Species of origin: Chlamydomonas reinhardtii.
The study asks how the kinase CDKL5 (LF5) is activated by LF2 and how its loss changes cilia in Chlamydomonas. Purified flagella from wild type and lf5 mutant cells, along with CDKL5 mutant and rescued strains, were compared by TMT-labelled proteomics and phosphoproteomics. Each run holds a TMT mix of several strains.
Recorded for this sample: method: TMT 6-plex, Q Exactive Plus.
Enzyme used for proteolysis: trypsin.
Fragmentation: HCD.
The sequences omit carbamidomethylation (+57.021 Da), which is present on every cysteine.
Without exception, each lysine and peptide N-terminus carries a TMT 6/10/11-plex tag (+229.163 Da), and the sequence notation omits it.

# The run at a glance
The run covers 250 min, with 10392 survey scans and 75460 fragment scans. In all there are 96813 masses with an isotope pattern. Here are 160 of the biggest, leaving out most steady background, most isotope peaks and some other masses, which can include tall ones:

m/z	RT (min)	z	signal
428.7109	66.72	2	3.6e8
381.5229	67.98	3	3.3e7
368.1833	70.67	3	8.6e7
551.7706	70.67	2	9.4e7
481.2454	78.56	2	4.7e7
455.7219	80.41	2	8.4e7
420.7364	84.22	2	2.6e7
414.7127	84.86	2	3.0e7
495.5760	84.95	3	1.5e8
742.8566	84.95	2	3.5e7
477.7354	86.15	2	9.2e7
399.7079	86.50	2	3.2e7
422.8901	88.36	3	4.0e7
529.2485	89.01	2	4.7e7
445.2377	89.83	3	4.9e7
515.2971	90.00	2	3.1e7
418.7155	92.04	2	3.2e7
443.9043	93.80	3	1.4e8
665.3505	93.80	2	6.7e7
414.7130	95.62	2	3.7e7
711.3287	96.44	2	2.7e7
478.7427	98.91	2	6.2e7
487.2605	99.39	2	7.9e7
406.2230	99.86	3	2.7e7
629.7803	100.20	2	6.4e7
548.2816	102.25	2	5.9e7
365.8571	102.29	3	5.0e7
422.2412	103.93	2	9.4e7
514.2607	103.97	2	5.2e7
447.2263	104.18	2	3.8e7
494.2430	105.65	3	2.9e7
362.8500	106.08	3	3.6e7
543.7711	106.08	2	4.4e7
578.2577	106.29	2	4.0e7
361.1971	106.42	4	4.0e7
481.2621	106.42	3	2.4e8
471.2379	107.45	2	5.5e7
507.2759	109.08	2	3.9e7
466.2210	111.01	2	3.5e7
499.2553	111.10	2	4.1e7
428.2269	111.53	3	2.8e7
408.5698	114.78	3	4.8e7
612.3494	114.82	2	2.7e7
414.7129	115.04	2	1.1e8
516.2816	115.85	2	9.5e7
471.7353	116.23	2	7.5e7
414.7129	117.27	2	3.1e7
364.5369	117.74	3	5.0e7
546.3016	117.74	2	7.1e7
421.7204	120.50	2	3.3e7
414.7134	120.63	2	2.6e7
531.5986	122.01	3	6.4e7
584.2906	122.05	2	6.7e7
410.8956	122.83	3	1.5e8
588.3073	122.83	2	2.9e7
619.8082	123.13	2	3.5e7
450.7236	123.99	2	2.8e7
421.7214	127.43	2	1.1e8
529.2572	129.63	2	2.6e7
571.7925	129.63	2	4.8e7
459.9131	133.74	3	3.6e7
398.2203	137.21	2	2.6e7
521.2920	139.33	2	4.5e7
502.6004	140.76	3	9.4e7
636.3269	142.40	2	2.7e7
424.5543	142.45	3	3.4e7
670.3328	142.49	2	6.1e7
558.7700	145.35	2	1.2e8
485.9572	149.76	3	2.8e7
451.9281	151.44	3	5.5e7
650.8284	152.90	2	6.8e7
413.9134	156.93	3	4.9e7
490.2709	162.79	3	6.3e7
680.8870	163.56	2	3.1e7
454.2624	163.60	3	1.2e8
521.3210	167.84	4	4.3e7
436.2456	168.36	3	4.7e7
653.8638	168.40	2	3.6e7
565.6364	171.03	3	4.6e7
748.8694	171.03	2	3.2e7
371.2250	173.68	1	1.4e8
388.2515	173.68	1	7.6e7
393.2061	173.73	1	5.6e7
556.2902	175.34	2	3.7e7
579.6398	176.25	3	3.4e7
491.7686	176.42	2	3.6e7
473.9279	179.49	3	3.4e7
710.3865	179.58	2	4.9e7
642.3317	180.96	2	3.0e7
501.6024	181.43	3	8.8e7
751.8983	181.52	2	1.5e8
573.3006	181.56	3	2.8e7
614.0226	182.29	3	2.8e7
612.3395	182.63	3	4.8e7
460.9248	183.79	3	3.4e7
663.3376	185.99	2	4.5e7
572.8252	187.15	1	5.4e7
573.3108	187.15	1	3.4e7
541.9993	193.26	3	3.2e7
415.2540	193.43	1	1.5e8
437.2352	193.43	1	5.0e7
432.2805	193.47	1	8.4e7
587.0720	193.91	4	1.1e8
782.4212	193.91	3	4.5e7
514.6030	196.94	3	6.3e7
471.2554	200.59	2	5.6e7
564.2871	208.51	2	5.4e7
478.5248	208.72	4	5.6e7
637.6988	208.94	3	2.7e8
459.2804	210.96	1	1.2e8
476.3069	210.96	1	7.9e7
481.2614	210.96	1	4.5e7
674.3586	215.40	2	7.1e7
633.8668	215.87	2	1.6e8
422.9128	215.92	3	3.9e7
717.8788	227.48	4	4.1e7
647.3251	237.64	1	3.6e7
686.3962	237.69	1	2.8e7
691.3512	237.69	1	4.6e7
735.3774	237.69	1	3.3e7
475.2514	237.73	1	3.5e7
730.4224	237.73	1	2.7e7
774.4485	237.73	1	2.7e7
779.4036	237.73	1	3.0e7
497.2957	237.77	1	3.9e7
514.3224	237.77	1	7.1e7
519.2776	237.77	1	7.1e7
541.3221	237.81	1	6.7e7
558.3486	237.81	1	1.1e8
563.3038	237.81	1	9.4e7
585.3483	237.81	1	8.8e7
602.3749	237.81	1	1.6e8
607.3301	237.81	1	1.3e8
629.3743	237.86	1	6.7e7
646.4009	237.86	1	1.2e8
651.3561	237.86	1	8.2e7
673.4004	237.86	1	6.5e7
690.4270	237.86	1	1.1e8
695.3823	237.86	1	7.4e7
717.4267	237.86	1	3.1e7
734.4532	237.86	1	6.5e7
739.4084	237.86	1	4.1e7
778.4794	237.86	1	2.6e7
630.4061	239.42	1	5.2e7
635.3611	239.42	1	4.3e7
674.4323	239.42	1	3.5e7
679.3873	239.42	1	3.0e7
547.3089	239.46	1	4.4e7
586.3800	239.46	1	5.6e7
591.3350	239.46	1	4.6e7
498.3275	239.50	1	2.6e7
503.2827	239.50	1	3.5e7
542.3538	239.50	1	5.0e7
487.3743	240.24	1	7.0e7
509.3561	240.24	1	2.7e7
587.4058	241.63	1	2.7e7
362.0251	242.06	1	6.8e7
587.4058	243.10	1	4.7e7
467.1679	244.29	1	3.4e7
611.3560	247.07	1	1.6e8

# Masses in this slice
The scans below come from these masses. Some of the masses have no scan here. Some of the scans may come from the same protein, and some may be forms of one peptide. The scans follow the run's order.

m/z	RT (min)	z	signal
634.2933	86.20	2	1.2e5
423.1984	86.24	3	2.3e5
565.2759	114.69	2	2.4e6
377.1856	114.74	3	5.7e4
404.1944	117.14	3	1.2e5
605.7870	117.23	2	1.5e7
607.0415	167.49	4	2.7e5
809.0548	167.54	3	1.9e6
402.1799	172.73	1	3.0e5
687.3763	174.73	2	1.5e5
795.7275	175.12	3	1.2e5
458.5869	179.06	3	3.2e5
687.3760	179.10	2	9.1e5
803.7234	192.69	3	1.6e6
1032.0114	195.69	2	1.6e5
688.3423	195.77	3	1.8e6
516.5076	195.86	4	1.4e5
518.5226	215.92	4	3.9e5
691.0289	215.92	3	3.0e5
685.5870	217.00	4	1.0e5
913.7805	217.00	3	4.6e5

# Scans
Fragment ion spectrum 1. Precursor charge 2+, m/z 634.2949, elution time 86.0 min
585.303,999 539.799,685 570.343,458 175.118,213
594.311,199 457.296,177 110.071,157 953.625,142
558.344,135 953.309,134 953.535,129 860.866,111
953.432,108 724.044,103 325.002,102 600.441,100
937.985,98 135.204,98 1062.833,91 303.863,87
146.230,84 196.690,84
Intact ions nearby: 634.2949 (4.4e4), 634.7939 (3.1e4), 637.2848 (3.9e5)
Ion assignments: y1 +R = 175.118 | b3 +GAV = 457.296 | b4 +T = 558.344 | precursor-H3PO4²⁺ = 585.303 | immonium H = 110.071
Proposed sequence: GAVTHCS[Phospho]AR
Confidence: strong, 90%
Protein: EF-hand domain-containing protein (CHLRE_07g334450v5, A0A2K3DK57)

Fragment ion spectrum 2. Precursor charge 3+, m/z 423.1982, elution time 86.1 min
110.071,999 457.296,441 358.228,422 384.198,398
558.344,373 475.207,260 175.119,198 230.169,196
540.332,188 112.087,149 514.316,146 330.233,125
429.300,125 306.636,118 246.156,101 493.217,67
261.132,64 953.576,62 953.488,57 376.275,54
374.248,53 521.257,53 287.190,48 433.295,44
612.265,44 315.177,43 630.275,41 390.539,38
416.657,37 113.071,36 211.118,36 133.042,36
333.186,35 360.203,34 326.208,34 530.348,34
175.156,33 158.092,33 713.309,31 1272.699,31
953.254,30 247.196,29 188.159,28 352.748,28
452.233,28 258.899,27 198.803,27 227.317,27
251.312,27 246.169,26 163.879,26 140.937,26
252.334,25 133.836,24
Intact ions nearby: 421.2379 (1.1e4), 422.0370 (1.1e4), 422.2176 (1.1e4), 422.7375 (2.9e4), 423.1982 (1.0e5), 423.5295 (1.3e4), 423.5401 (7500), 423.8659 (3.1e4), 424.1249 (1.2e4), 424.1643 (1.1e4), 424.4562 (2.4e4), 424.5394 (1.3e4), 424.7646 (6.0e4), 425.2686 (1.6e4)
The same neutral mass as scan 1, in a different charge state and at about the same time. Shared peaks include scan 1's b3, b4 and y1.
Ion assignments: y1 +R = 175.119 | y2 +A = 246.156 | b1 +G = 287.190 | b2 +A = 358.228 | b3 +V = 457.296 | b4 +T = 558.344 | y1-NH3 = 158.092 | y3-H3PO4 = 315.177 | y4-H3PO4 = 475.207 | y5-H3PO4 = 612.265 | y5-H3PO4²⁺ = 306.636 | y6-H3PO4 = 713.309 | b4-H2O = 540.332 | a2 = 330.233 | a3 = 429.300 | a4 = 530.348 | precursor-H3PO4³⁺ = 390.539 | immonium H = 110.071 | immonium R-NH3 = 112.087 | immonium C(cam) = 133.042 | intact tag = 230.169
Proposed sequence: GAVTHCS[Phospho]AR
Confidence: weak, 60%
Not ruled out: GAVT[Phospho]HCSAR [very weak, 35%]
These differ only in where the modification sits.
Protein: EF-hand domain-containing protein (CHLRE_07g334450v5, A0A2K3DK57)

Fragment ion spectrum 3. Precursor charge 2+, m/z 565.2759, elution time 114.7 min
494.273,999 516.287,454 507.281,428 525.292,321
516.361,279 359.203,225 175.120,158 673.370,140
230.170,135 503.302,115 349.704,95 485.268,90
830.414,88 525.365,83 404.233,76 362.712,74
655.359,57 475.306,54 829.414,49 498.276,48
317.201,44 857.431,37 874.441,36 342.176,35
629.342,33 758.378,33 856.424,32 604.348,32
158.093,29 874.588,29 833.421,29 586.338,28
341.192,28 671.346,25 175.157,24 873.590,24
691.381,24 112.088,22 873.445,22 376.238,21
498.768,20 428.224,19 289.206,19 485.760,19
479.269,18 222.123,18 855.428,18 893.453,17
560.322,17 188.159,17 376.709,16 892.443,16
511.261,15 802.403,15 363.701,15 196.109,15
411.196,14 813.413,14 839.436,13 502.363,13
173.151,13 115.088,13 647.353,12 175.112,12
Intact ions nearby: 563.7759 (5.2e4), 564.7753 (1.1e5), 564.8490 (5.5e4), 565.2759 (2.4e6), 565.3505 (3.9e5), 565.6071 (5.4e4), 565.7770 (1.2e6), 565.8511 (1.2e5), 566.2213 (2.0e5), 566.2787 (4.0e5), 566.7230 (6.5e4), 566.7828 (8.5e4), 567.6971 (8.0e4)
Ion assignments: y1 +R = 175.120 | y3 +PS = 359.203 | b1 +S = 317.201 | b2 +S = 404.233 | b3 +V = 503.302 | b4 +T = 604.348 | y1-NH3 = 158.093 | y3-H2O = 341.192 | y3-NH3 = 342.176 | y4-H3PO4 = 428.224 | b4-H2O = 586.338 | b5-H3PO4 = 673.370 | a1 = 289.206 | a2 = 376.238 | a3 = 475.306 | precursor-H3PO4²⁺ = 516.287 | immonium R-NH3 = 112.088 | intact tag = 230.170
Proposed sequence: SSVTS[Phospho]PSR
Confidence: very strong, 98%
Protein: Uncharacterized protein (CHLRE_01g040600v5, A0A2K3E7E5)

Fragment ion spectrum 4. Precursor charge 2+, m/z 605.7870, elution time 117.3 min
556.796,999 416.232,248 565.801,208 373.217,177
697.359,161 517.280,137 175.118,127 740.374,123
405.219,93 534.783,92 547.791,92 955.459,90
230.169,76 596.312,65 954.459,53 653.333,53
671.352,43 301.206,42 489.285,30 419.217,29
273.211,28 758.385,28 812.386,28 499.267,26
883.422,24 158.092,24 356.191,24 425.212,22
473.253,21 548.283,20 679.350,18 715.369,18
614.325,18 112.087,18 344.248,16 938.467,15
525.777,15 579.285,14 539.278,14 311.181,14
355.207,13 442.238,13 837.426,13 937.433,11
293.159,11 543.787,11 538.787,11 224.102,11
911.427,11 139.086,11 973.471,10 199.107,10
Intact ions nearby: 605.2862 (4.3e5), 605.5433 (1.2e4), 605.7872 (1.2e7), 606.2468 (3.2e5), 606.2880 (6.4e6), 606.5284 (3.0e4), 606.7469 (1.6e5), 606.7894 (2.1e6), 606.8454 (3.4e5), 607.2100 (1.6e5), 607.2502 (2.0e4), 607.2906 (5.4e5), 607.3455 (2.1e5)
Ion assignments: y1 +R = 175.118 | y3 +PT = 373.217 | b1 +A = 301.206 | b2 +D = 416.232 | b3 +T = 517.280 | b5 +PG = 671.352 | y1-NH3 = 158.092 | y3-H2O = 355.207 | y3-NH3 = 356.191 | y4-H3PO4 = 442.238 | y7-H3PO4 = 697.359 | y8-H3PO4 = 812.386 | b3-H2O = 499.267 | b6-H3PO4 = 740.374 | b7-H3PO4 = 837.426 | b8-H3PO4 = 938.467 | a1 = 273.211 | a3 = 489.285 | precursor-H3PO4²⁺ = 556.796 | internal TP = 199.107 | immonium R-NH3 = 112.087 | intact tag = 230.169
Proposed sequence: ADTPGS[Phospho]PTR
Confidence: very strong, 99%
Protein: Uncharacterized protein (CHLRE_01g040600v5, A0A2K3E7E5)

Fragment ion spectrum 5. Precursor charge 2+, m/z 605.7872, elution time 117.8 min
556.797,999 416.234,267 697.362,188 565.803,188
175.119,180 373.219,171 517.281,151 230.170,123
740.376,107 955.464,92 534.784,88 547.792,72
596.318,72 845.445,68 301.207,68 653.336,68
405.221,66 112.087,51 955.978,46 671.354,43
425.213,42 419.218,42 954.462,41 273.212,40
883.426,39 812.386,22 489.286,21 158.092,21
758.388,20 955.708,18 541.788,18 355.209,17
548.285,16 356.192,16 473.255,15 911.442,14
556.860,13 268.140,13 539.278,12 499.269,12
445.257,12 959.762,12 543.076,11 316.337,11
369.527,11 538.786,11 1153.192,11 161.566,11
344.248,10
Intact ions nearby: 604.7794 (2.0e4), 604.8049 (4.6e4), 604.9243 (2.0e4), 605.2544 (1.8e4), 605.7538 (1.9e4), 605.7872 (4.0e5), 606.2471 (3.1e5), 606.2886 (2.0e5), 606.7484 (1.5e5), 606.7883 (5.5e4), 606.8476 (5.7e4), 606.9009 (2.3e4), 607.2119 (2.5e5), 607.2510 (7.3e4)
Same precursor as scan 4. Shared peaks include scan 4's b1, b2, b3, b5, y1 and y3.
Ion assignments: y1 +R = 175.119 | y3 +PT = 373.219 | b1 +A = 301.207 | b2 +D = 416.234 | b3 +T = 517.281 | b5 +PG = 671.354 | y1-NH3 = 158.092 | y3-H2O = 355.209 | y3-NH3 = 356.192 | y7-H3PO4 = 697.362 | y8-H3PO4 = 812.386 | b3-H2O = 499.269 | b4-H2O = 596.318 | b6-H3PO4 = 740.376 | a1 = 273.212 | a3 = 489.286 | precursor-H3PO4²⁺ = 556.797 | immonium R-NH3 = 112.087 | intact tag = 230.170
Proposed sequence: ADTPGS[Phospho]PTR
Confidence: very strong, 98%
Protein: Uncharacterized protein (CHLRE_01g040600v5, A0A2K3E7E5)

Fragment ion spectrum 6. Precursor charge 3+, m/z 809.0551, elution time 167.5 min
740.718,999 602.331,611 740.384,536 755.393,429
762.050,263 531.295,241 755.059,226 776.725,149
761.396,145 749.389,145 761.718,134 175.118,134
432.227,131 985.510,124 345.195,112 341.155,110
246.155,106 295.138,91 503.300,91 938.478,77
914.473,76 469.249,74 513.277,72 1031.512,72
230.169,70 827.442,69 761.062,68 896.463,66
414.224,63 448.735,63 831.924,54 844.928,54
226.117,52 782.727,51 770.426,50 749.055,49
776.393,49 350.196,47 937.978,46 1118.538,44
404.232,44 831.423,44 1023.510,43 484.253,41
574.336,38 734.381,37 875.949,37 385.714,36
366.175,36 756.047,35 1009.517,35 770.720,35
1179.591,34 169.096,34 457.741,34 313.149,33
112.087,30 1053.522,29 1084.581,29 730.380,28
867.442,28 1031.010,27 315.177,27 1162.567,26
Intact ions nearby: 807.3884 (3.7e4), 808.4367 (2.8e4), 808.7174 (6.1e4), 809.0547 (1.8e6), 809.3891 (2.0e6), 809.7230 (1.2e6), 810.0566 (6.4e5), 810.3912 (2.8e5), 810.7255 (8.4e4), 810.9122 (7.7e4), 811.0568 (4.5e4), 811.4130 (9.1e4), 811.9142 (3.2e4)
Ion assignments: y1 +R = 175.118 | y2 +A = 246.155 | b1 +D = 345.195 | b2 +S = 432.227 | b3 +V = 531.295 | b4 +A = 602.331 | b6 +PA = 770.426 | b7 +G = 827.442 | b8 +S = 914.473 | b9 +A = 985.510 | b10 +V = 1084.581 | y3-H3PO4 = 315.177 | b8-H2O = 896.463 | a2 = 404.232 | a3 = 503.300 | a4 = 574.336 | precursor-H3PO4³⁺ = 776.393 | internal PAG = 226.117 | internal PAGS = 313.149 | immonium R-NH3 = 112.087 | intact tag = 230.169
Proposed sequence: DSVAPAGSAVGGGGAGAM[Oxidation]RPTS[Phospho]AR
Confidence: strong, 85%
Not ruled out: DSVAPAGSAVGGGGAGAM[Oxidation]RPT[Phospho]SAR [very weak, 15%]
These differ only in where the modification sits.
Protein: Uncharacterized protein (CHLRE_01g040600v5, A0A2K3E7E5)

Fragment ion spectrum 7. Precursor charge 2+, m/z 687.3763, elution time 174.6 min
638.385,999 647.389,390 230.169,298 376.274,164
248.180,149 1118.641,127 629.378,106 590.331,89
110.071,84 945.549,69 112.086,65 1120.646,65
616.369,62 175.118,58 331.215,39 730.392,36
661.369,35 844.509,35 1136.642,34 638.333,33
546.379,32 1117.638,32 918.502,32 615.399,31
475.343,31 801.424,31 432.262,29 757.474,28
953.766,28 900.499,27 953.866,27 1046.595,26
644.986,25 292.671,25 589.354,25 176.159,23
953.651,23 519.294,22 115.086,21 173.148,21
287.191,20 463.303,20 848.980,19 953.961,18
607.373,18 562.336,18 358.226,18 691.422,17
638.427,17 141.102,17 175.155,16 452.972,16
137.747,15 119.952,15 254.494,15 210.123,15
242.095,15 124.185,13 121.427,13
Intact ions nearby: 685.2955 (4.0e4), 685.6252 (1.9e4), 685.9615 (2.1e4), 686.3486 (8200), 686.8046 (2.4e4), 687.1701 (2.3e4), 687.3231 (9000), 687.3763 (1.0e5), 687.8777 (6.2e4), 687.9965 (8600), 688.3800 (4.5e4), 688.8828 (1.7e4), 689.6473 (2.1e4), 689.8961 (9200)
Ion assignments: y1 +K = 376.274 | y2 +V = 475.343 | y3 +A = 546.379 | b1 +T = 331.215 | b2 +T = 432.262 | b3 +S = 519.294 | b4 +A = 590.331 | b5 +A = 661.369 | y4-H3PO4 = 615.399 | y6-H3PO4 = 757.474 | y7-H3PO4 = 844.509 | y8-H3PO4 = 945.549 | b6-H3PO4 = 730.392 | b7-H3PO4 = 801.424 | b8-H3PO4 = 900.499 | a4 = 562.336 | precursor-H3PO4²⁺ = 638.385 | intact tag = 230.169
Proposed sequence: TTSAAS[Phospho]AVK
Confidence: very strong, 99%
Protein: EF-hand domain-containing protein (CHLRE_07g334450v5, A0A2K3DK57)

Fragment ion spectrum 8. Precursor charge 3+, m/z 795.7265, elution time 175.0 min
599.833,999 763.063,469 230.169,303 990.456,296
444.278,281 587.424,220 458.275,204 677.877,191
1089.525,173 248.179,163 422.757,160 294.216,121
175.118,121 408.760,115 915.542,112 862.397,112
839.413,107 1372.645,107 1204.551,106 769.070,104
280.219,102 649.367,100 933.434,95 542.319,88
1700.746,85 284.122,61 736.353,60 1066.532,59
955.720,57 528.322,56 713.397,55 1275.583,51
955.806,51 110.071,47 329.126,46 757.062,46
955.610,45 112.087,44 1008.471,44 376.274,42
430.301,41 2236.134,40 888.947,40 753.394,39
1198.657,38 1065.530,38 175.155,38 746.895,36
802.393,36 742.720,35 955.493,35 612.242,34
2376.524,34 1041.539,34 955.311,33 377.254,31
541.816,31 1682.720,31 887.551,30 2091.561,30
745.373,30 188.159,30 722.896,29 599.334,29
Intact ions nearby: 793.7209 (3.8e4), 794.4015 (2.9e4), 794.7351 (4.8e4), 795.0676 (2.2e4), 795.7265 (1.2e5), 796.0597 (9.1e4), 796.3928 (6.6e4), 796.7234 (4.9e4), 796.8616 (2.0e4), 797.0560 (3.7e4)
Ion assignments: y1 +R = 175.118 | y7 = 736.353 | b1 +K = 587.424 | b1²⁺ = 294.216 | b3²⁺ +PC = 422.757 | b4 +A = 915.542 | b4²⁺ = 458.275 | b6²⁺ +PA = 542.319 | b7 +D = 1198.657 | b7²⁺ = 599.833 | b8²⁺ +V = 649.367 | b9²⁺ +G = 677.877 | b10²⁺ +A = 713.397 | y9-H3PO4 = 862.397 | y10-H3PO4 = 933.434 | y11-H3PO4 = 990.456 | y12-H3PO4 = 1089.525 | y13-H3PO4 = 1204.551 | y14-H3PO4 = 1275.583 | y15-H3PO4 = 1372.645 | y18-H3PO4 = 1700.746 | a4 = 887.551 | precursor-H3PO4³⁺ = 763.063 | internal PAD = 284.122 | internal PCA = 329.126 | internal PCAPAD = 612.242 | immonium R-NH3 = 112.087 | intact tag = 230.169
Proposed sequence: KPCAPADVGAGS[Phospho]GTQSTSR
Confidence: strong, 90%
Protein: EF-hand domain-containing protein (CHLRE_07g334450v5, A0A2K3DK57)

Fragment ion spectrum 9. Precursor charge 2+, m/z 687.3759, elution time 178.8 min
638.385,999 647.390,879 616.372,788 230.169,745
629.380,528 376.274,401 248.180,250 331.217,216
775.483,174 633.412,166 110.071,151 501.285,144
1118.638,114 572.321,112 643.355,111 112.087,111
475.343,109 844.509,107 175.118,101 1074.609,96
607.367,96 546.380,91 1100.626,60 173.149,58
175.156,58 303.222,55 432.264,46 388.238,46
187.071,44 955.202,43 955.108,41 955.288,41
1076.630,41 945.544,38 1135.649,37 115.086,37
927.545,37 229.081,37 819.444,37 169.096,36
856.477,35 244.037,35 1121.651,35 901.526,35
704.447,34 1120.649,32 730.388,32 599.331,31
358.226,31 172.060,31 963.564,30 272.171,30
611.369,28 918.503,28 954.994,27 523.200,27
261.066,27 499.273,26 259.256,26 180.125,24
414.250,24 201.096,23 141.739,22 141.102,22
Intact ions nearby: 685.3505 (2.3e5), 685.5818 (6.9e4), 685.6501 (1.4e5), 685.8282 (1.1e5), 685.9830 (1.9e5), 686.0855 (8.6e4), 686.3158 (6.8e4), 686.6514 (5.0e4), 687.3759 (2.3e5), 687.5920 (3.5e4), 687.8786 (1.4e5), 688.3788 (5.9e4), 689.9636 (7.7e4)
Same precursor as scan 7, but 4 min later. A modification may sit on another residue here, which would move the fragments between the two sites. Shared peaks include scan 7's b1, b2, y1, y2 and y3.
Ion assignments: y1 +K = 376.274 | y2 +V = 475.343 | y3 +A = 546.380 | y4 +S = 633.412 | y5 +A = 704.447 | y6 +A = 775.483 | b1 +T = 331.217 | b2 +T = 432.264 | y7-H3PO4 = 844.509 | b2-H2O = 414.250 | b3-H3PO4 = 501.285 | b4-H3PO4 = 572.321 | b5-H3PO4 = 643.355 | b6-H3PO4 = 730.388 | a1 = 303.222 | precursor-H3PO4²⁺ = 638.385 | intact tag = 230.169
Proposed sequence: TTS[Phospho]AASAVK
Confidence: very strong, 99%
Protein: EF-hand domain-containing protein (CHLRE_07g334450v5, A0A2K3DK57)

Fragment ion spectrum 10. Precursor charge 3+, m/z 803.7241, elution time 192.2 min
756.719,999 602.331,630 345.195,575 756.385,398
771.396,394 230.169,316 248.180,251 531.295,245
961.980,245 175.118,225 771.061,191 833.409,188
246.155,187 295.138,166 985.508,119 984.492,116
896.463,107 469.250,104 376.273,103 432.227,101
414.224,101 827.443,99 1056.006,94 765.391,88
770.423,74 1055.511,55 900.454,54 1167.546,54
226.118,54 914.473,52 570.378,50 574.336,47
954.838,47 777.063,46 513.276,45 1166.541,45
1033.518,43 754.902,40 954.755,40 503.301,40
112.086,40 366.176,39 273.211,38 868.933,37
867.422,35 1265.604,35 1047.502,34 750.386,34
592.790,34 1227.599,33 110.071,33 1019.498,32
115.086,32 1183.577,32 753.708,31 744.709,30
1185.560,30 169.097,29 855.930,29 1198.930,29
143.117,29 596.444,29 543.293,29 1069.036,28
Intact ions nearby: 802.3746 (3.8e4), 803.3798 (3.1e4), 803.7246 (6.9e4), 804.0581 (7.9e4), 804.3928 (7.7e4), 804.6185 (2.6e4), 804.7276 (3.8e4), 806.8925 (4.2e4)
Compared with scan 6, the neutral mass is about 15.99 Da lighter. The peaks in common include scan 6's b3, b4, b6, b7, b8, b9, y1 and y2.
Ion assignments: y1 +R = 175.118 | y2 +A = 246.155 | b1 +D = 345.195 | b2 +S = 432.227 | b3 +V = 531.295 | b4 +A = 602.331 | b6 +PA = 770.423 | b7 +G = 827.443 | b8 +S = 914.473 | b9 +A = 985.508 | y5-H3PO4 = 513.276 | y14-H3PO4 = 1227.599 | b8-H2O = 896.463 | b22-H3PO4²⁺ = 1033.518 | b23-H3PO4²⁺ = 1069.036 | a3 = 503.301 | a4 = 574.336 | precursor-H3PO4³⁺ = 771.061 | internal AP = 169.097 | internal PAG = 226.118 | immonium R-NH3 = 112.086 | intact tag = 230.169 | precursor-H3PO4³⁺ 13C = 771.396
Proposed sequence: DSVAPAGSAVGGGGAGAMRPTS[Phospho]AR
Confidence: moderate, 80%
Not ruled out: DSVAPAGSAVGGGGAGAMRPT[Phospho]SAR [very weak, 20%]
These differ only in where the modification sits.
Protein: Uncharacterized protein (CHLRE_01g040600v5, A0A2K3E7E5)

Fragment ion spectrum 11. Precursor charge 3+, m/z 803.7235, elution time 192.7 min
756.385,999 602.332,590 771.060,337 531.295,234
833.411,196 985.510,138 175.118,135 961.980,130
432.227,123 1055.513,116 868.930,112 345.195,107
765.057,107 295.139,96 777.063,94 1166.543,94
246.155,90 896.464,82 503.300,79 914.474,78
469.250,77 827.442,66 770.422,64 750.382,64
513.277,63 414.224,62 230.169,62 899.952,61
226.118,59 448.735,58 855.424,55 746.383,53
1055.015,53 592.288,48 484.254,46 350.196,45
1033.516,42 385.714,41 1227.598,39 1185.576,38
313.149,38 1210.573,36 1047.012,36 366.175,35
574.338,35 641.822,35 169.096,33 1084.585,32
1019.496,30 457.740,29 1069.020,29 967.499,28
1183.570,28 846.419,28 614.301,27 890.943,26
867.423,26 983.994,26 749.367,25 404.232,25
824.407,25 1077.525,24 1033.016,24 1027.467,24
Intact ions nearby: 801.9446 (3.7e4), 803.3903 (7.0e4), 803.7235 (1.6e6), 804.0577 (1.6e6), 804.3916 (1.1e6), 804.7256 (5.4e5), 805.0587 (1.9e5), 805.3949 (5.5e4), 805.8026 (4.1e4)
Relative to scan 6, this peptide measures about 15.99 Da lighter. Recurring here: that scan's b4, b6, b7, b8, b9, b10, y1 and y2.
Ion assignments: y1 +R = 175.118 | y2 +A = 246.155 | b1 +D = 345.195 | b2 +S = 432.227 | b3 +V = 531.295 | b4 +A = 602.332 | b6 +PA = 770.422 | b7 +G = 827.442 | b8 +S = 914.474 | b9 +A = 985.510 | b10 +V = 1084.585 | b19²⁺ = 899.952 | y14-H3PO4 = 1227.598 | y14-H3PO4²⁺ = 614.301 | y20-H3PO4²⁺ = 855.424 | y23-H3PO4²⁺ = 983.994 | b8-H2O = 896.464 | b9-H2O = 967.499 | b19-H2O²⁺ = 890.943 | b22-H3PO4²⁺ = 1033.516 | a2 = 404.232 | a3 = 503.300 | a4 = 574.338 | precursor-H3PO4³⁺ = 771.060 | internal AP = 169.096 | internal PAG = 226.118 | internal PAGS = 313.149 | intact tag = 230.169
Proposed sequence: DSVAPAGSAVGGGGAGAMRPTS[Phospho]AR
Confidence: moderate, 75%
Not ruled out: DSVAPAGSAVGGGGAGAMRPT[Phospho]SAR [very weak, 25%]
These differ only in where the modification sits.
Protein: Uncharacterized protein (CHLRE_01g040600v5, A0A2K3E7E5)

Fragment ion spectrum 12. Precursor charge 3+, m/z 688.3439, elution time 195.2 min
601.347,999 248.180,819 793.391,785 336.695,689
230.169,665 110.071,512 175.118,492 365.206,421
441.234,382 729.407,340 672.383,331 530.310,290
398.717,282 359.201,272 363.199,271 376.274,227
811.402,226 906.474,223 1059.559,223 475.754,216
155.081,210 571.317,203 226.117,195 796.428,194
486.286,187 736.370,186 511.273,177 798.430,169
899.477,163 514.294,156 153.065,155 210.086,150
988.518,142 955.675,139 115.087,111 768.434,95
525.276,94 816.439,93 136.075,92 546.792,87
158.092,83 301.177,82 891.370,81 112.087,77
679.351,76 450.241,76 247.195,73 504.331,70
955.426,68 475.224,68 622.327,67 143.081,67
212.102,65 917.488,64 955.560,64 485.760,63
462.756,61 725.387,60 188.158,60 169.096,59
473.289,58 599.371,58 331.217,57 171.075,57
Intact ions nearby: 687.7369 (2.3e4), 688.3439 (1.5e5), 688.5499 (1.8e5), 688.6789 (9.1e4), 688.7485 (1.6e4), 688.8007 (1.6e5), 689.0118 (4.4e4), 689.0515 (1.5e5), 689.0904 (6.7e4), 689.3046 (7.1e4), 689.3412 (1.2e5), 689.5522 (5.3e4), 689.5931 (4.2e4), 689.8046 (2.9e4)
Ion assignments: y1 +R = 175.118 | y3 +PS = 359.201 | y9 = 891.370 | b1 +T = 331.217 | b3 +AA = 473.289 | b4 +G = 530.310 | b5 +A = 601.347 | b6 +A = 672.383 | b7 +G = 729.407 | b8 +S = 816.439 | b9 +T = 917.488 | b10 +A = 988.518 | b11 +A = 1059.559 | y1-NH3 = 158.092 | y5-H3PO4 = 525.276 | y6-H3PO4 = 622.327 | y7-H3PO4 = 679.351 | y8-H3PO4 = 736.370 | y9-H3PO4 = 793.391 | y10-H3PO4 = 906.474 | b8-H2O = 798.430 | b9-H2O = 899.477 | internal GGP = 212.102 | immonium R-NH3 = 112.087 | intact tag = 230.169
Proposed sequence: TAAGAAGSTAAIGGGPPS[Phospho]PSR
Confidence: strong, 95%
Protein: Uncharacterized protein (CHLRE_01g040600v5, A0A2K3E7E5)

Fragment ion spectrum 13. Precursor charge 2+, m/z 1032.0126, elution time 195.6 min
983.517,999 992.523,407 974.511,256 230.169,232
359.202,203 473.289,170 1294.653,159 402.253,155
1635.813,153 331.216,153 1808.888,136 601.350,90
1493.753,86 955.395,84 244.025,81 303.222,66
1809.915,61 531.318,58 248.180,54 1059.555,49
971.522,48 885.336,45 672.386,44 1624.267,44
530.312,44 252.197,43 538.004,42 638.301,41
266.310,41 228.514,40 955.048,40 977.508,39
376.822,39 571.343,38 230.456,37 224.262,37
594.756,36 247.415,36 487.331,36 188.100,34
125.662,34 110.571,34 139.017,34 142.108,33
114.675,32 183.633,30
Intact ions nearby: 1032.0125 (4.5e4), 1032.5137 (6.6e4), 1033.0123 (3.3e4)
The same neutral mass as scan 12, at another charge and at about the same time. The peaks in common include that scan's b1, b3, b4, b5, b6, b11 and y3.
Ion assignments: y3 +PSR = 359.202 | b1 +T = 331.216 | b2 +A = 402.253 | b3 +A = 473.289 | b4 +G = 530.312 | b5 +A = 601.350 | b6 +A = 672.386 | b11 = 1059.555 | y11-H3PO4 = 977.508 | a1 = 303.222 | intact tag = 230.169
Proposed sequence: TAAGAAGSTAAIGGGPPS[Phospho]PSR
Confidence: strong, 90%
Protein: Uncharacterized protein (CHLRE_01g040600v5, A0A2K3E7E5)

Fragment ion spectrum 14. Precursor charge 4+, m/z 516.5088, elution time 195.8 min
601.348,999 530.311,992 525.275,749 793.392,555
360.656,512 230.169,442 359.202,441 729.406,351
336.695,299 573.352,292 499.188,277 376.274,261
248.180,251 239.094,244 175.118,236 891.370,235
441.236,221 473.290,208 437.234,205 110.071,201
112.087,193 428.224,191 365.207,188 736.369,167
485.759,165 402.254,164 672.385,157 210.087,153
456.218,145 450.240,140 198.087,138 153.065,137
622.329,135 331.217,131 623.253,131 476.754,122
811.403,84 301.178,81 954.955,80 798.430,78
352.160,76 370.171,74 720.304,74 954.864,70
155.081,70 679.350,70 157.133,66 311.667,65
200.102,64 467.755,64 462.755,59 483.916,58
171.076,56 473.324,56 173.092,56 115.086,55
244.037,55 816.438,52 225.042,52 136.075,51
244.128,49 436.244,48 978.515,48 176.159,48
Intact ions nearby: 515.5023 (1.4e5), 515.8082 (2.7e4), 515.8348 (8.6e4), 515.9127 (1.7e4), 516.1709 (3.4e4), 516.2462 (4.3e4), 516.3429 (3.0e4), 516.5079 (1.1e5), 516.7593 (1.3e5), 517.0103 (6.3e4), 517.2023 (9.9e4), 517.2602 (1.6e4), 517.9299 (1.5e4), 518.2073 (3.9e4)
Same neutral mass as scan 12, at another charge. The peaks in common include scan 12's b4, b5, b6, b7, b8, y1, y3 and y9.
Ion assignments: y1 +R = 175.118 | y3 +PS = 359.202 | y5 +PS[Phospho] = 623.253 | y6 +P = 720.304 | y6²⁺ = 360.656 | y9 +GGG = 891.370 | b1 +T = 331.217 | b2 +A = 402.254 | b3 +A = 473.290 | b4 +G = 530.311 | b5 +A = 601.348 | b6 +A = 672.385 | b7 +G = 729.406 | b8 +S = 816.438 | y4-H3PO4 = 428.224 | y5-H3PO4 = 525.275 | y6-H3PO4 = 622.329 | y6-H3PO4²⁺ = 311.667 | y7-H3PO4 = 679.350 | y8-H3PO4 = 736.369 | y9-H3PO4 = 793.392 | b8-H2O = 798.430 | a5 = 573.352 | internal GP = 155.081 | internal TA = 173.092 | internal AAG = 200.102 | internal TAA = 244.128 | immonium R-NH3 = 112.087 | intact tag = 230.169
Proposed sequence: TAAGAAGSTAAIGGGPPS[Phospho]PSR
Confidence: very strong, 98%
Protein: Uncharacterized protein (CHLRE_01g040600v5, A0A2K3E7E5)

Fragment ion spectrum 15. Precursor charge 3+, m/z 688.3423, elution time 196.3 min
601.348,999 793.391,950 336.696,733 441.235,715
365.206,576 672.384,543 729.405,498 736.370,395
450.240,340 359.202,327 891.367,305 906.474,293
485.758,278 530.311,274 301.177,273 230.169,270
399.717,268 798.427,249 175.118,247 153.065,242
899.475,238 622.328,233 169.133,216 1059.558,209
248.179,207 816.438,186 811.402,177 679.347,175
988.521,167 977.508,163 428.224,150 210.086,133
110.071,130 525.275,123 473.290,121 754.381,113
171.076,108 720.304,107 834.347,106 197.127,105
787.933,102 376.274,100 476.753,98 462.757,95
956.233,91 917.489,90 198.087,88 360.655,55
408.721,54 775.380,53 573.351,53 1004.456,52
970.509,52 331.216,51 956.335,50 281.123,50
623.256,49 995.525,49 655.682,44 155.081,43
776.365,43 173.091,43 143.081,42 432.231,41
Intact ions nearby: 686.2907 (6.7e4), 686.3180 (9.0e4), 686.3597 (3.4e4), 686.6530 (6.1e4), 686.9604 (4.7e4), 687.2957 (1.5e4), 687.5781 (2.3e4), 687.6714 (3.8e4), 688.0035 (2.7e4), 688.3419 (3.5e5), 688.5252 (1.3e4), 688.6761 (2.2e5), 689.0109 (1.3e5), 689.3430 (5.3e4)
Same neutral mass as scan 14, in a different charge state and at about the same time. The peaks in common include that scan's b7, b8, y1, y3, y5, y6, y6²⁺ and y9.
Ion assignments: y1 +R = 175.118 | y3 +PS = 359.202 | y5 +PS[Phospho] = 623.256 | y6 +P = 720.304 | y6²⁺ = 360.655 | y8 +GG = 834.347 | y9 +G = 891.367 | y10 +I = 1004.456 | b1 +T = 331.216 | b3 +AA = 473.290 | b4 +G = 530.311 | b5 +A = 601.348 | b6 +A = 672.384 | b7 +G = 729.405 | b8 +S = 816.438 | b9 +T = 917.489 | b10 +A = 988.521 | b11 +A = 1059.558 | y4-H3PO4 = 428.224 | y5-H3PO4 = 525.275 | y6-H3PO4 = 622.328 | y7-H3PO4 = 679.347 | y8-H3PO4 = 736.370 | y9-H3PO4 = 793.391 | y10-H3PO4 = 906.474 | y11-H3PO4 = 977.508 | b8-H2O = 798.427 | b9-H2O = 899.475 | b10-H2O = 970.509 | a5 = 573.351 | precursor-H3PO4³⁺ = 655.682 | internal AA = 143.081 | internal GP = 155.081 | internal TA = 173.091 | intact tag = 230.169
Proposed sequence: TAAGAAGSTAAIGGGPPS[Phospho]PSR
Confidence: strong, 95%
Protein: Uncharacterized protein (CHLRE_01g040600v5, A0A2K3E7E5)

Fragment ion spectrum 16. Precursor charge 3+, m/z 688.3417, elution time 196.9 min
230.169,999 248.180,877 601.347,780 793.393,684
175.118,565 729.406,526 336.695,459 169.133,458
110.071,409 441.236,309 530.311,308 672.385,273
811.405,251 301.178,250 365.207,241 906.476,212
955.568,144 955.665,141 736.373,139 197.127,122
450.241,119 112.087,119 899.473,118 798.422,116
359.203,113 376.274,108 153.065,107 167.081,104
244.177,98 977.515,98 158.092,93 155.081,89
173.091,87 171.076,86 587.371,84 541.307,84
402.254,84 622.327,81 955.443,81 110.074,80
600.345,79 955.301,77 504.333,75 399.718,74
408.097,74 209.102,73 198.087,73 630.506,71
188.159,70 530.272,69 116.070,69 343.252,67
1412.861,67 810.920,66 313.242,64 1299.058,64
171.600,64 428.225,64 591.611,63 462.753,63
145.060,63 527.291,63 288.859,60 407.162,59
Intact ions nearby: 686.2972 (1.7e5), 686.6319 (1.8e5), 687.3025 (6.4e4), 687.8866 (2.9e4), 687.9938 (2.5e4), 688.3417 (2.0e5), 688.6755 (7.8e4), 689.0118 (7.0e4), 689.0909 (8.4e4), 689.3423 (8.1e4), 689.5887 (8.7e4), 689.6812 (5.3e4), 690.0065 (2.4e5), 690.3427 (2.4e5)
Same precursor as scan 15. Shared peaks include scan 15's b4, b5, b6, b7, y1 and y3.
Ion assignments: y1 +R = 175.118 | y3 +PS = 359.203 | b2 +TA = 402.254 | b4 +AG = 530.311 | b5 +A = 601.347 | b6 +A = 672.385 | b7 +G = 729.406 | y1-NH3 = 158.092 | y4-H3PO4 = 428.225 | y6-H3PO4 = 622.327 | y8-H3PO4 = 736.373 | y9-H3PO4 = 793.393 | y10-H3PO4 = 906.476 | y11-H3PO4 = 977.515 | b8-H2O = 798.422 | b9-H2O = 899.473 | immonium R-NH3 = 112.087 | intact tag = 230.169
Proposed sequence: TAAGAAGSTAAIGGGPPS[Phospho]PSR
Confidence: strong, 95%
Not ruled out: TAAGAAGSTAAIGGGPPSPS[Phospho]R [very weak, 5%]
These differ only in where the modification sits.
Protein: Uncharacterized protein (CHLRE_01g040600v5, A0A2K3E7E5)

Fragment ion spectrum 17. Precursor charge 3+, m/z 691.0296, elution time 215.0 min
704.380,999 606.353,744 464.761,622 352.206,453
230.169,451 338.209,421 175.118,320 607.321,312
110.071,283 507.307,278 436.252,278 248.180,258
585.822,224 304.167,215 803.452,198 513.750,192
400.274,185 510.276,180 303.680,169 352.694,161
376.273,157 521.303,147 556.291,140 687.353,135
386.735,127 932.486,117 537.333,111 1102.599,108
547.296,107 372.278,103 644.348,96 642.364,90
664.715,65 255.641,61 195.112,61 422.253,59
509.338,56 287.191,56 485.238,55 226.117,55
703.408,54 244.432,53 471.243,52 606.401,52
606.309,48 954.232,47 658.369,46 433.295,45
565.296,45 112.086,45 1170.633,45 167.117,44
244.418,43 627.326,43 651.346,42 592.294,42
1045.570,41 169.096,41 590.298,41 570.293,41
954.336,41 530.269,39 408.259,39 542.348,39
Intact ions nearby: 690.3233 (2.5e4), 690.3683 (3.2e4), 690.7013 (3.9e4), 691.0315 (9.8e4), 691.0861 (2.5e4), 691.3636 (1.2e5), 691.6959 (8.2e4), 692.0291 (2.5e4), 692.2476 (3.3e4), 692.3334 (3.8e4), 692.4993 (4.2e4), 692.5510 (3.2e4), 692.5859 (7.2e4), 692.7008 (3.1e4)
Ion assignments: y1 +R = 175.118 | y4 +PTH = 510.276 | y4²⁺ = 255.641 | y5 +P = 607.321 | y5²⁺ = 304.167 | y6 +P = 704.380 | y6²⁺ = 352.694 | y7 +V = 803.452 | y8 +E = 932.486 | y9 +L = 1045.570 | y10 +G = 1102.599 | b1 +G = 287.191 | b2 +L = 400.274 | b3 +H = 537.333 | b7²⁺ = 485.238 | b8²⁺ +G = 513.750 | b9²⁺ +L = 570.293 | y5-NH3 = 590.298 | y6-NH3 = 687.353 | y12-NH3²⁺ = 627.326 | b4-H3PO4 = 606.353 | b4-H3PO4²⁺ = 303.680 | b5-H3PO4 = 703.408 | b5-H3PO4²⁺ = 352.206 | b7-H3PO4²⁺ = 436.252 | b8-H3PO4²⁺ = 464.761 | b9-H3PO4²⁺ = 521.303 | b10-H3PO4 = 1170.633 | b10-H3PO4²⁺ = 585.822 | a2 = 372.278 | a3 = 509.338 | precursor-H3PO4³⁺ = 658.369 | internal PP-CO = 167.117 | internal PA = 169.096 | internal PP = 195.112 | internal PAG = 226.117 | internal PPPTH = 530.269 | internal PPAGLE = 565.296 | immonium H = 110.071 | immonium R-NH3 = 112.086 | intact tag = 230.169
Proposed sequence: GLHS[Phospho]PPAGLEVPPPTHR
Confidence: very strong, 99%
Protein: EF-hand domain-containing protein (CHLRE_07g334450v5, A0A2K3DK57)

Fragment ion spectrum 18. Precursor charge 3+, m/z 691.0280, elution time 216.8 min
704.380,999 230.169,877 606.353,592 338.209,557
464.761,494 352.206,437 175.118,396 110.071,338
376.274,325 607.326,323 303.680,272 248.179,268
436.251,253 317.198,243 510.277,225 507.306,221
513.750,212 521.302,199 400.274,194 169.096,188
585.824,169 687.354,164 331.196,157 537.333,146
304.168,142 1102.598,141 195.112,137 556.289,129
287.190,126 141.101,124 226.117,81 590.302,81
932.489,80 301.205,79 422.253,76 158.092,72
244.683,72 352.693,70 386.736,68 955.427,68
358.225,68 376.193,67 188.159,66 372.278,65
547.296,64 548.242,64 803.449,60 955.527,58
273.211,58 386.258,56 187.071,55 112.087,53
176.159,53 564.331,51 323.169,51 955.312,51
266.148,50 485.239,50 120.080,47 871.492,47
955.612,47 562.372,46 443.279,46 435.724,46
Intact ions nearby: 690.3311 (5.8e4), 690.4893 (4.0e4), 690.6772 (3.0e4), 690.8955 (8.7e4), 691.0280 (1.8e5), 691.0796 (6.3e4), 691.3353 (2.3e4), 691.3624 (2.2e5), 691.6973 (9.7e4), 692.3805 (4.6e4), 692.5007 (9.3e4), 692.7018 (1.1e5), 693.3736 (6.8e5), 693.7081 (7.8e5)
Same precursor as scan 17, but 2 min later. Recurring here: that scan's y4, y5, y5²⁺, y6, y6²⁺, y7, y8 and y10.
Ion assignments: y1 +R = 175.118 | y4 +PTH = 510.277 | y5 +P = 607.326 | y5²⁺ = 304.168 | y6 +P = 704.380 | y6²⁺ = 352.693 | y7 +V = 803.449 | y8 +E = 932.489 | y10 +GL = 1102.598 | b1 +G = 287.190 | b2 +L = 400.274 | b3 +H = 537.333 | b7²⁺ = 485.239 | b8²⁺ +G = 513.750 | y1-NH3 = 158.092 | y5-NH3 = 590.302 | y6-NH3 = 687.354 | b4-H3PO4 = 606.353 | b4-H3PO4²⁺ = 303.680 | b5-H3PO4²⁺ = 352.206 | b7-H3PO4 = 871.492 | b7-H3PO4²⁺ = 436.251 | b8-H3PO4²⁺ = 464.761 | b9-H3PO4²⁺ = 521.302 | b10-H3PO4²⁺ = 585.824 | a2 = 372.278 | internal PA-CO = 141.101 | internal PA = 169.096 | internal PP = 195.112 | internal PAG = 226.117 | internal PPA = 266.148 | internal PPAG = 323.169 | immonium H = 110.071 | immonium R-NH3 = 112.087 | intact tag = 230.169
Proposed sequence: GLHS[Phospho]PPAGLEVPPPTHR
Confidence: very strong, 99%
Protein: EF-hand domain-containing protein (CHLRE_07g334450v5, A0A2K3DK57)

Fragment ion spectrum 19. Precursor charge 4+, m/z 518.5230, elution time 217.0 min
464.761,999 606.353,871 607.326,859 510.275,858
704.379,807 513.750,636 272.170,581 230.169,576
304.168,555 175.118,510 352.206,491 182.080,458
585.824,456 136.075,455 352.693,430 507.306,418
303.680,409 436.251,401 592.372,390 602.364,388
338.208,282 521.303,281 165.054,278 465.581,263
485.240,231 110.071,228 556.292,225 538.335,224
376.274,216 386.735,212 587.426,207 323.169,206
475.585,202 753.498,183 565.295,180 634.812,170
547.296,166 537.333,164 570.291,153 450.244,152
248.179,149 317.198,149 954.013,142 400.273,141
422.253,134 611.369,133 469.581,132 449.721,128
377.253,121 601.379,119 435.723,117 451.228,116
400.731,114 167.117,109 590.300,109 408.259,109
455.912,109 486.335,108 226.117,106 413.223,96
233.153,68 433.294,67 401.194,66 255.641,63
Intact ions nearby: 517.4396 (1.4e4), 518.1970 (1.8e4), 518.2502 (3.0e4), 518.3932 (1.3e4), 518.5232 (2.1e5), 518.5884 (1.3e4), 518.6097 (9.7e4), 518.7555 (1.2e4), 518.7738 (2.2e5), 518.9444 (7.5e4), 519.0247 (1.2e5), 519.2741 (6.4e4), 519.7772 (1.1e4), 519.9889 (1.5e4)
Same neutral mass as scan 18, in a different charge state and at about the same time. The peaks in common include scan 18's b7²⁺, b8²⁺, y1, y4, y5, y5²⁺, y6 and y6²⁺.
Ion assignments: y1 +R = 175.118 | y3 +TH = 413.223 | y4 +P = 510.275 | y4²⁺ = 255.641 | y5 +P = 607.326 | y5²⁺ = 304.168 | y6 +P = 704.379 | y6²⁺ = 352.693 | b2 +GL = 400.273 | b3 +H = 537.333 | b5²⁺ +S[Phospho]P = 401.194 | b6²⁺ +P = 449.721 | b7²⁺ +A = 485.240 | b8²⁺ +G = 513.750 | b9²⁺ +L = 570.291 | b10²⁺ +E = 634.812 | y5-NH3 = 590.300 | b4-H3PO4 = 606.353 | b4-H3PO4²⁺ = 303.680 | b5-H3PO4²⁺ = 352.206 | b6-H3PO4²⁺ = 400.731 | b7-H3PO4²⁺ = 436.251 | b8-H3PO4²⁺ = 464.761 | b9-H3PO4²⁺ = 521.303 | b10-H3PO4²⁺ = 585.824 | internal PAG = 226.117 | internal PPAG = 323.169 | internal PPAGLE = 565.295 | immonium H = 110.071 | intact tag = 230.169
Proposed sequence: GLHS[Phospho]PPAGLEVPPPTHR
Confidence: very strong, 99%
Protein: EF-hand domain-containing protein (CHLRE_07g334450v5, A0A2K3DK57)

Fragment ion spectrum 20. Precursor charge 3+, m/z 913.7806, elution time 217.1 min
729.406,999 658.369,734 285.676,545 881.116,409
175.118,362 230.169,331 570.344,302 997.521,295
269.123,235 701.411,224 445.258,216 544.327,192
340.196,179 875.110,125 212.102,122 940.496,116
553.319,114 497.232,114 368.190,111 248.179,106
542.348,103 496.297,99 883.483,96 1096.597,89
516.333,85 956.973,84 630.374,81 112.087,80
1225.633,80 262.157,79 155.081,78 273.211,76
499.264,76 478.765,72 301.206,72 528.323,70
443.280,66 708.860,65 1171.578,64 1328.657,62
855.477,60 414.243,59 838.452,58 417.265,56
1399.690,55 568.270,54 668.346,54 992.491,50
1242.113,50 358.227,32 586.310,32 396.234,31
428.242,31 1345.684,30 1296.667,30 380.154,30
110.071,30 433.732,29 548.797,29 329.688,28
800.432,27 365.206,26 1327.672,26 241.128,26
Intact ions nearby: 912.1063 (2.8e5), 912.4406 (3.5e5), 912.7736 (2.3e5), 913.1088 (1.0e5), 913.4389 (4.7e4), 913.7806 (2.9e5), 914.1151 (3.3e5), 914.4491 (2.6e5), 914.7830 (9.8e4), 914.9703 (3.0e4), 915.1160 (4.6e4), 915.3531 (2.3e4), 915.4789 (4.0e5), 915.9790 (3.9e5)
Ion assignments: y1 +R = 175.118 | b1 +A = 301.206 | b2 +G = 358.227 | b3 +S = 445.258 | b4 +V = 544.327 | b5 +N = 658.369 | b6 +A = 729.406 | b8 +PG = 883.483 | b9 +G = 940.496 | b10 +G = 997.521 | b11 +V = 1096.597 | b12 +E = 1225.633 | b13 +A = 1296.667 | y5-H3PO4 = 570.344 | y5-H3PO4²⁺ = 285.676 | y8-H3PO4 = 855.477 | y8-H3PO4²⁺ = 428.242 | y9-H3PO4²⁺ = 478.765 | y12-H3PO4²⁺ = 586.310 | y14-H3PO4 = 1345.684 | y15-H3PO4²⁺ = 708.860 | y21-H3PO4²⁺ = 956.973 | y22-H3PO4²⁺ = 992.491 | a1 = 273.211 | a3 = 417.265 | a4 = 516.333 | a5 = 630.374 | a6 = 701.411 | precursor-H3PO4³⁺ = 881.116 | internal PG = 155.081 | internal PGG = 212.102 | internal PGGG = 269.123 | internal PGGGV = 368.190 | internal PGGGVE = 497.232 | immonium R-NH3 = 112.087 | intact tag = 230.169
Proposed sequence: AGSVNAPGGGVEASSGSATGLDGS[Phospho]LRR
Confidence: very strong, 99%
Protein: Uncharacterized protein (CHLRE_01g040600v5, A0A2K3E7E5)

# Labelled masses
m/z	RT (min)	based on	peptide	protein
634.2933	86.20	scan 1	GAVTHCS[Phospho]AR	EF-hand domain-containing protein (A0A2K3DK57)
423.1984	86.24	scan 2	GAVTHCS[Phospho]AR (site uncertain)	EF-hand domain-containing protein (A0A2K3DK57)
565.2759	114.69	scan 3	SSVTS[Phospho]PSR	Uncharacterized protein (A0A2K3E7E5)
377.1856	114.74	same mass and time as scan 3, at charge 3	SSVTS[Phospho]PSR	Uncharacterized protein (A0A2K3E7E5)
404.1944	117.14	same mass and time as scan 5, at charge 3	ADTPGS[Phospho]PTR	Uncharacterized protein (A0A2K3E7E5)
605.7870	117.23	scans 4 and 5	ADTPGS[Phospho]PTR	Uncharacterized protein (A0A2K3E7E5)
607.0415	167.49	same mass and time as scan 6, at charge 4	DSVAPAGSAVGGGGAGAM[Oxidation]RPTS[Phospho]AR (site uncertain)	Uncharacterized protein (A0A2K3E7E5)
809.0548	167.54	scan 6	DSVAPAGSAVGGGGAGAM[Oxidation]RPTS[Phospho]AR (site uncertain)	Uncharacterized protein (A0A2K3E7E5)
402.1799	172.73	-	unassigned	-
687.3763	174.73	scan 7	TTSAAS[Phospho]AVK	EF-hand domain-containing protein (A0A2K3DK57)
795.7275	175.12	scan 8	KPCAPADVGAGS[Phospho]GTQSTSR	EF-hand domain-containing protein (A0A2K3DK57)
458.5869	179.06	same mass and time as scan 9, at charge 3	TTS[Phospho]AASAVK	EF-hand domain-containing protein (A0A2K3DK57)
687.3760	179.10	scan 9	TTS[Phospho]AASAVK	EF-hand domain-containing protein (A0A2K3DK57)
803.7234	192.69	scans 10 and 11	DSVAPAGSAVGGGGAGAMRPTS[Phospho]AR (site uncertain)	Uncharacterized protein (A0A2K3E7E5)
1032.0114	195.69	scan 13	TAAGAAGSTAAIGGGPPS[Phospho]PSR	Uncharacterized protein (A0A2K3E7E5)
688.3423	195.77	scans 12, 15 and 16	TAAGAAGSTAAIGGGPPS[Phospho]PSR	Uncharacterized protein (A0A2K3E7E5)
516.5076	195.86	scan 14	TAAGAAGSTAAIGGGPPS[Phospho]PSR	Uncharacterized protein (A0A2K3E7E5)
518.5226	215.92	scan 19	GLHS[Phospho]PPAGLEVPPPTHR	EF-hand domain-containing protein (A0A2K3DK57)
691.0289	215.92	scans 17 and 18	GLHS[Phospho]PPAGLEVPPPTHR	EF-hand domain-containing protein (A0A2K3DK57)
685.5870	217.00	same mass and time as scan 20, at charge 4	AGSVNAPGGGVEASSGSATGLDGS[Phospho]LRR	Uncharacterized protein (A0A2K3E7E5)
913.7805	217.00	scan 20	AGSVNAPGGGVEASSGSATGLDGS[Phospho]LRR	Uncharacterized protein (A0A2K3E7E5)

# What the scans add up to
- Scans 1, 2, 7, 8, 9, 17, 18 and 19: 4 peptides of EF-hand domain-containing protein (CHLRE_07g334450v5, A0A2K3DK57). These scans cover residues 284-292, 334-352, 494-502 and 1600-1616 of its 1902 residues.
- Scans 3, 4, 5, 6, 10, 11, 12, 13, 14, 15, 16 and 20: 5 peptides of Uncharacterized protein (CHLRE_01g040600v5, A0A2K3E7E5). These scans cover residues 177-200, 255-281, 985-993 and 1004-1032 of its 1794 residues.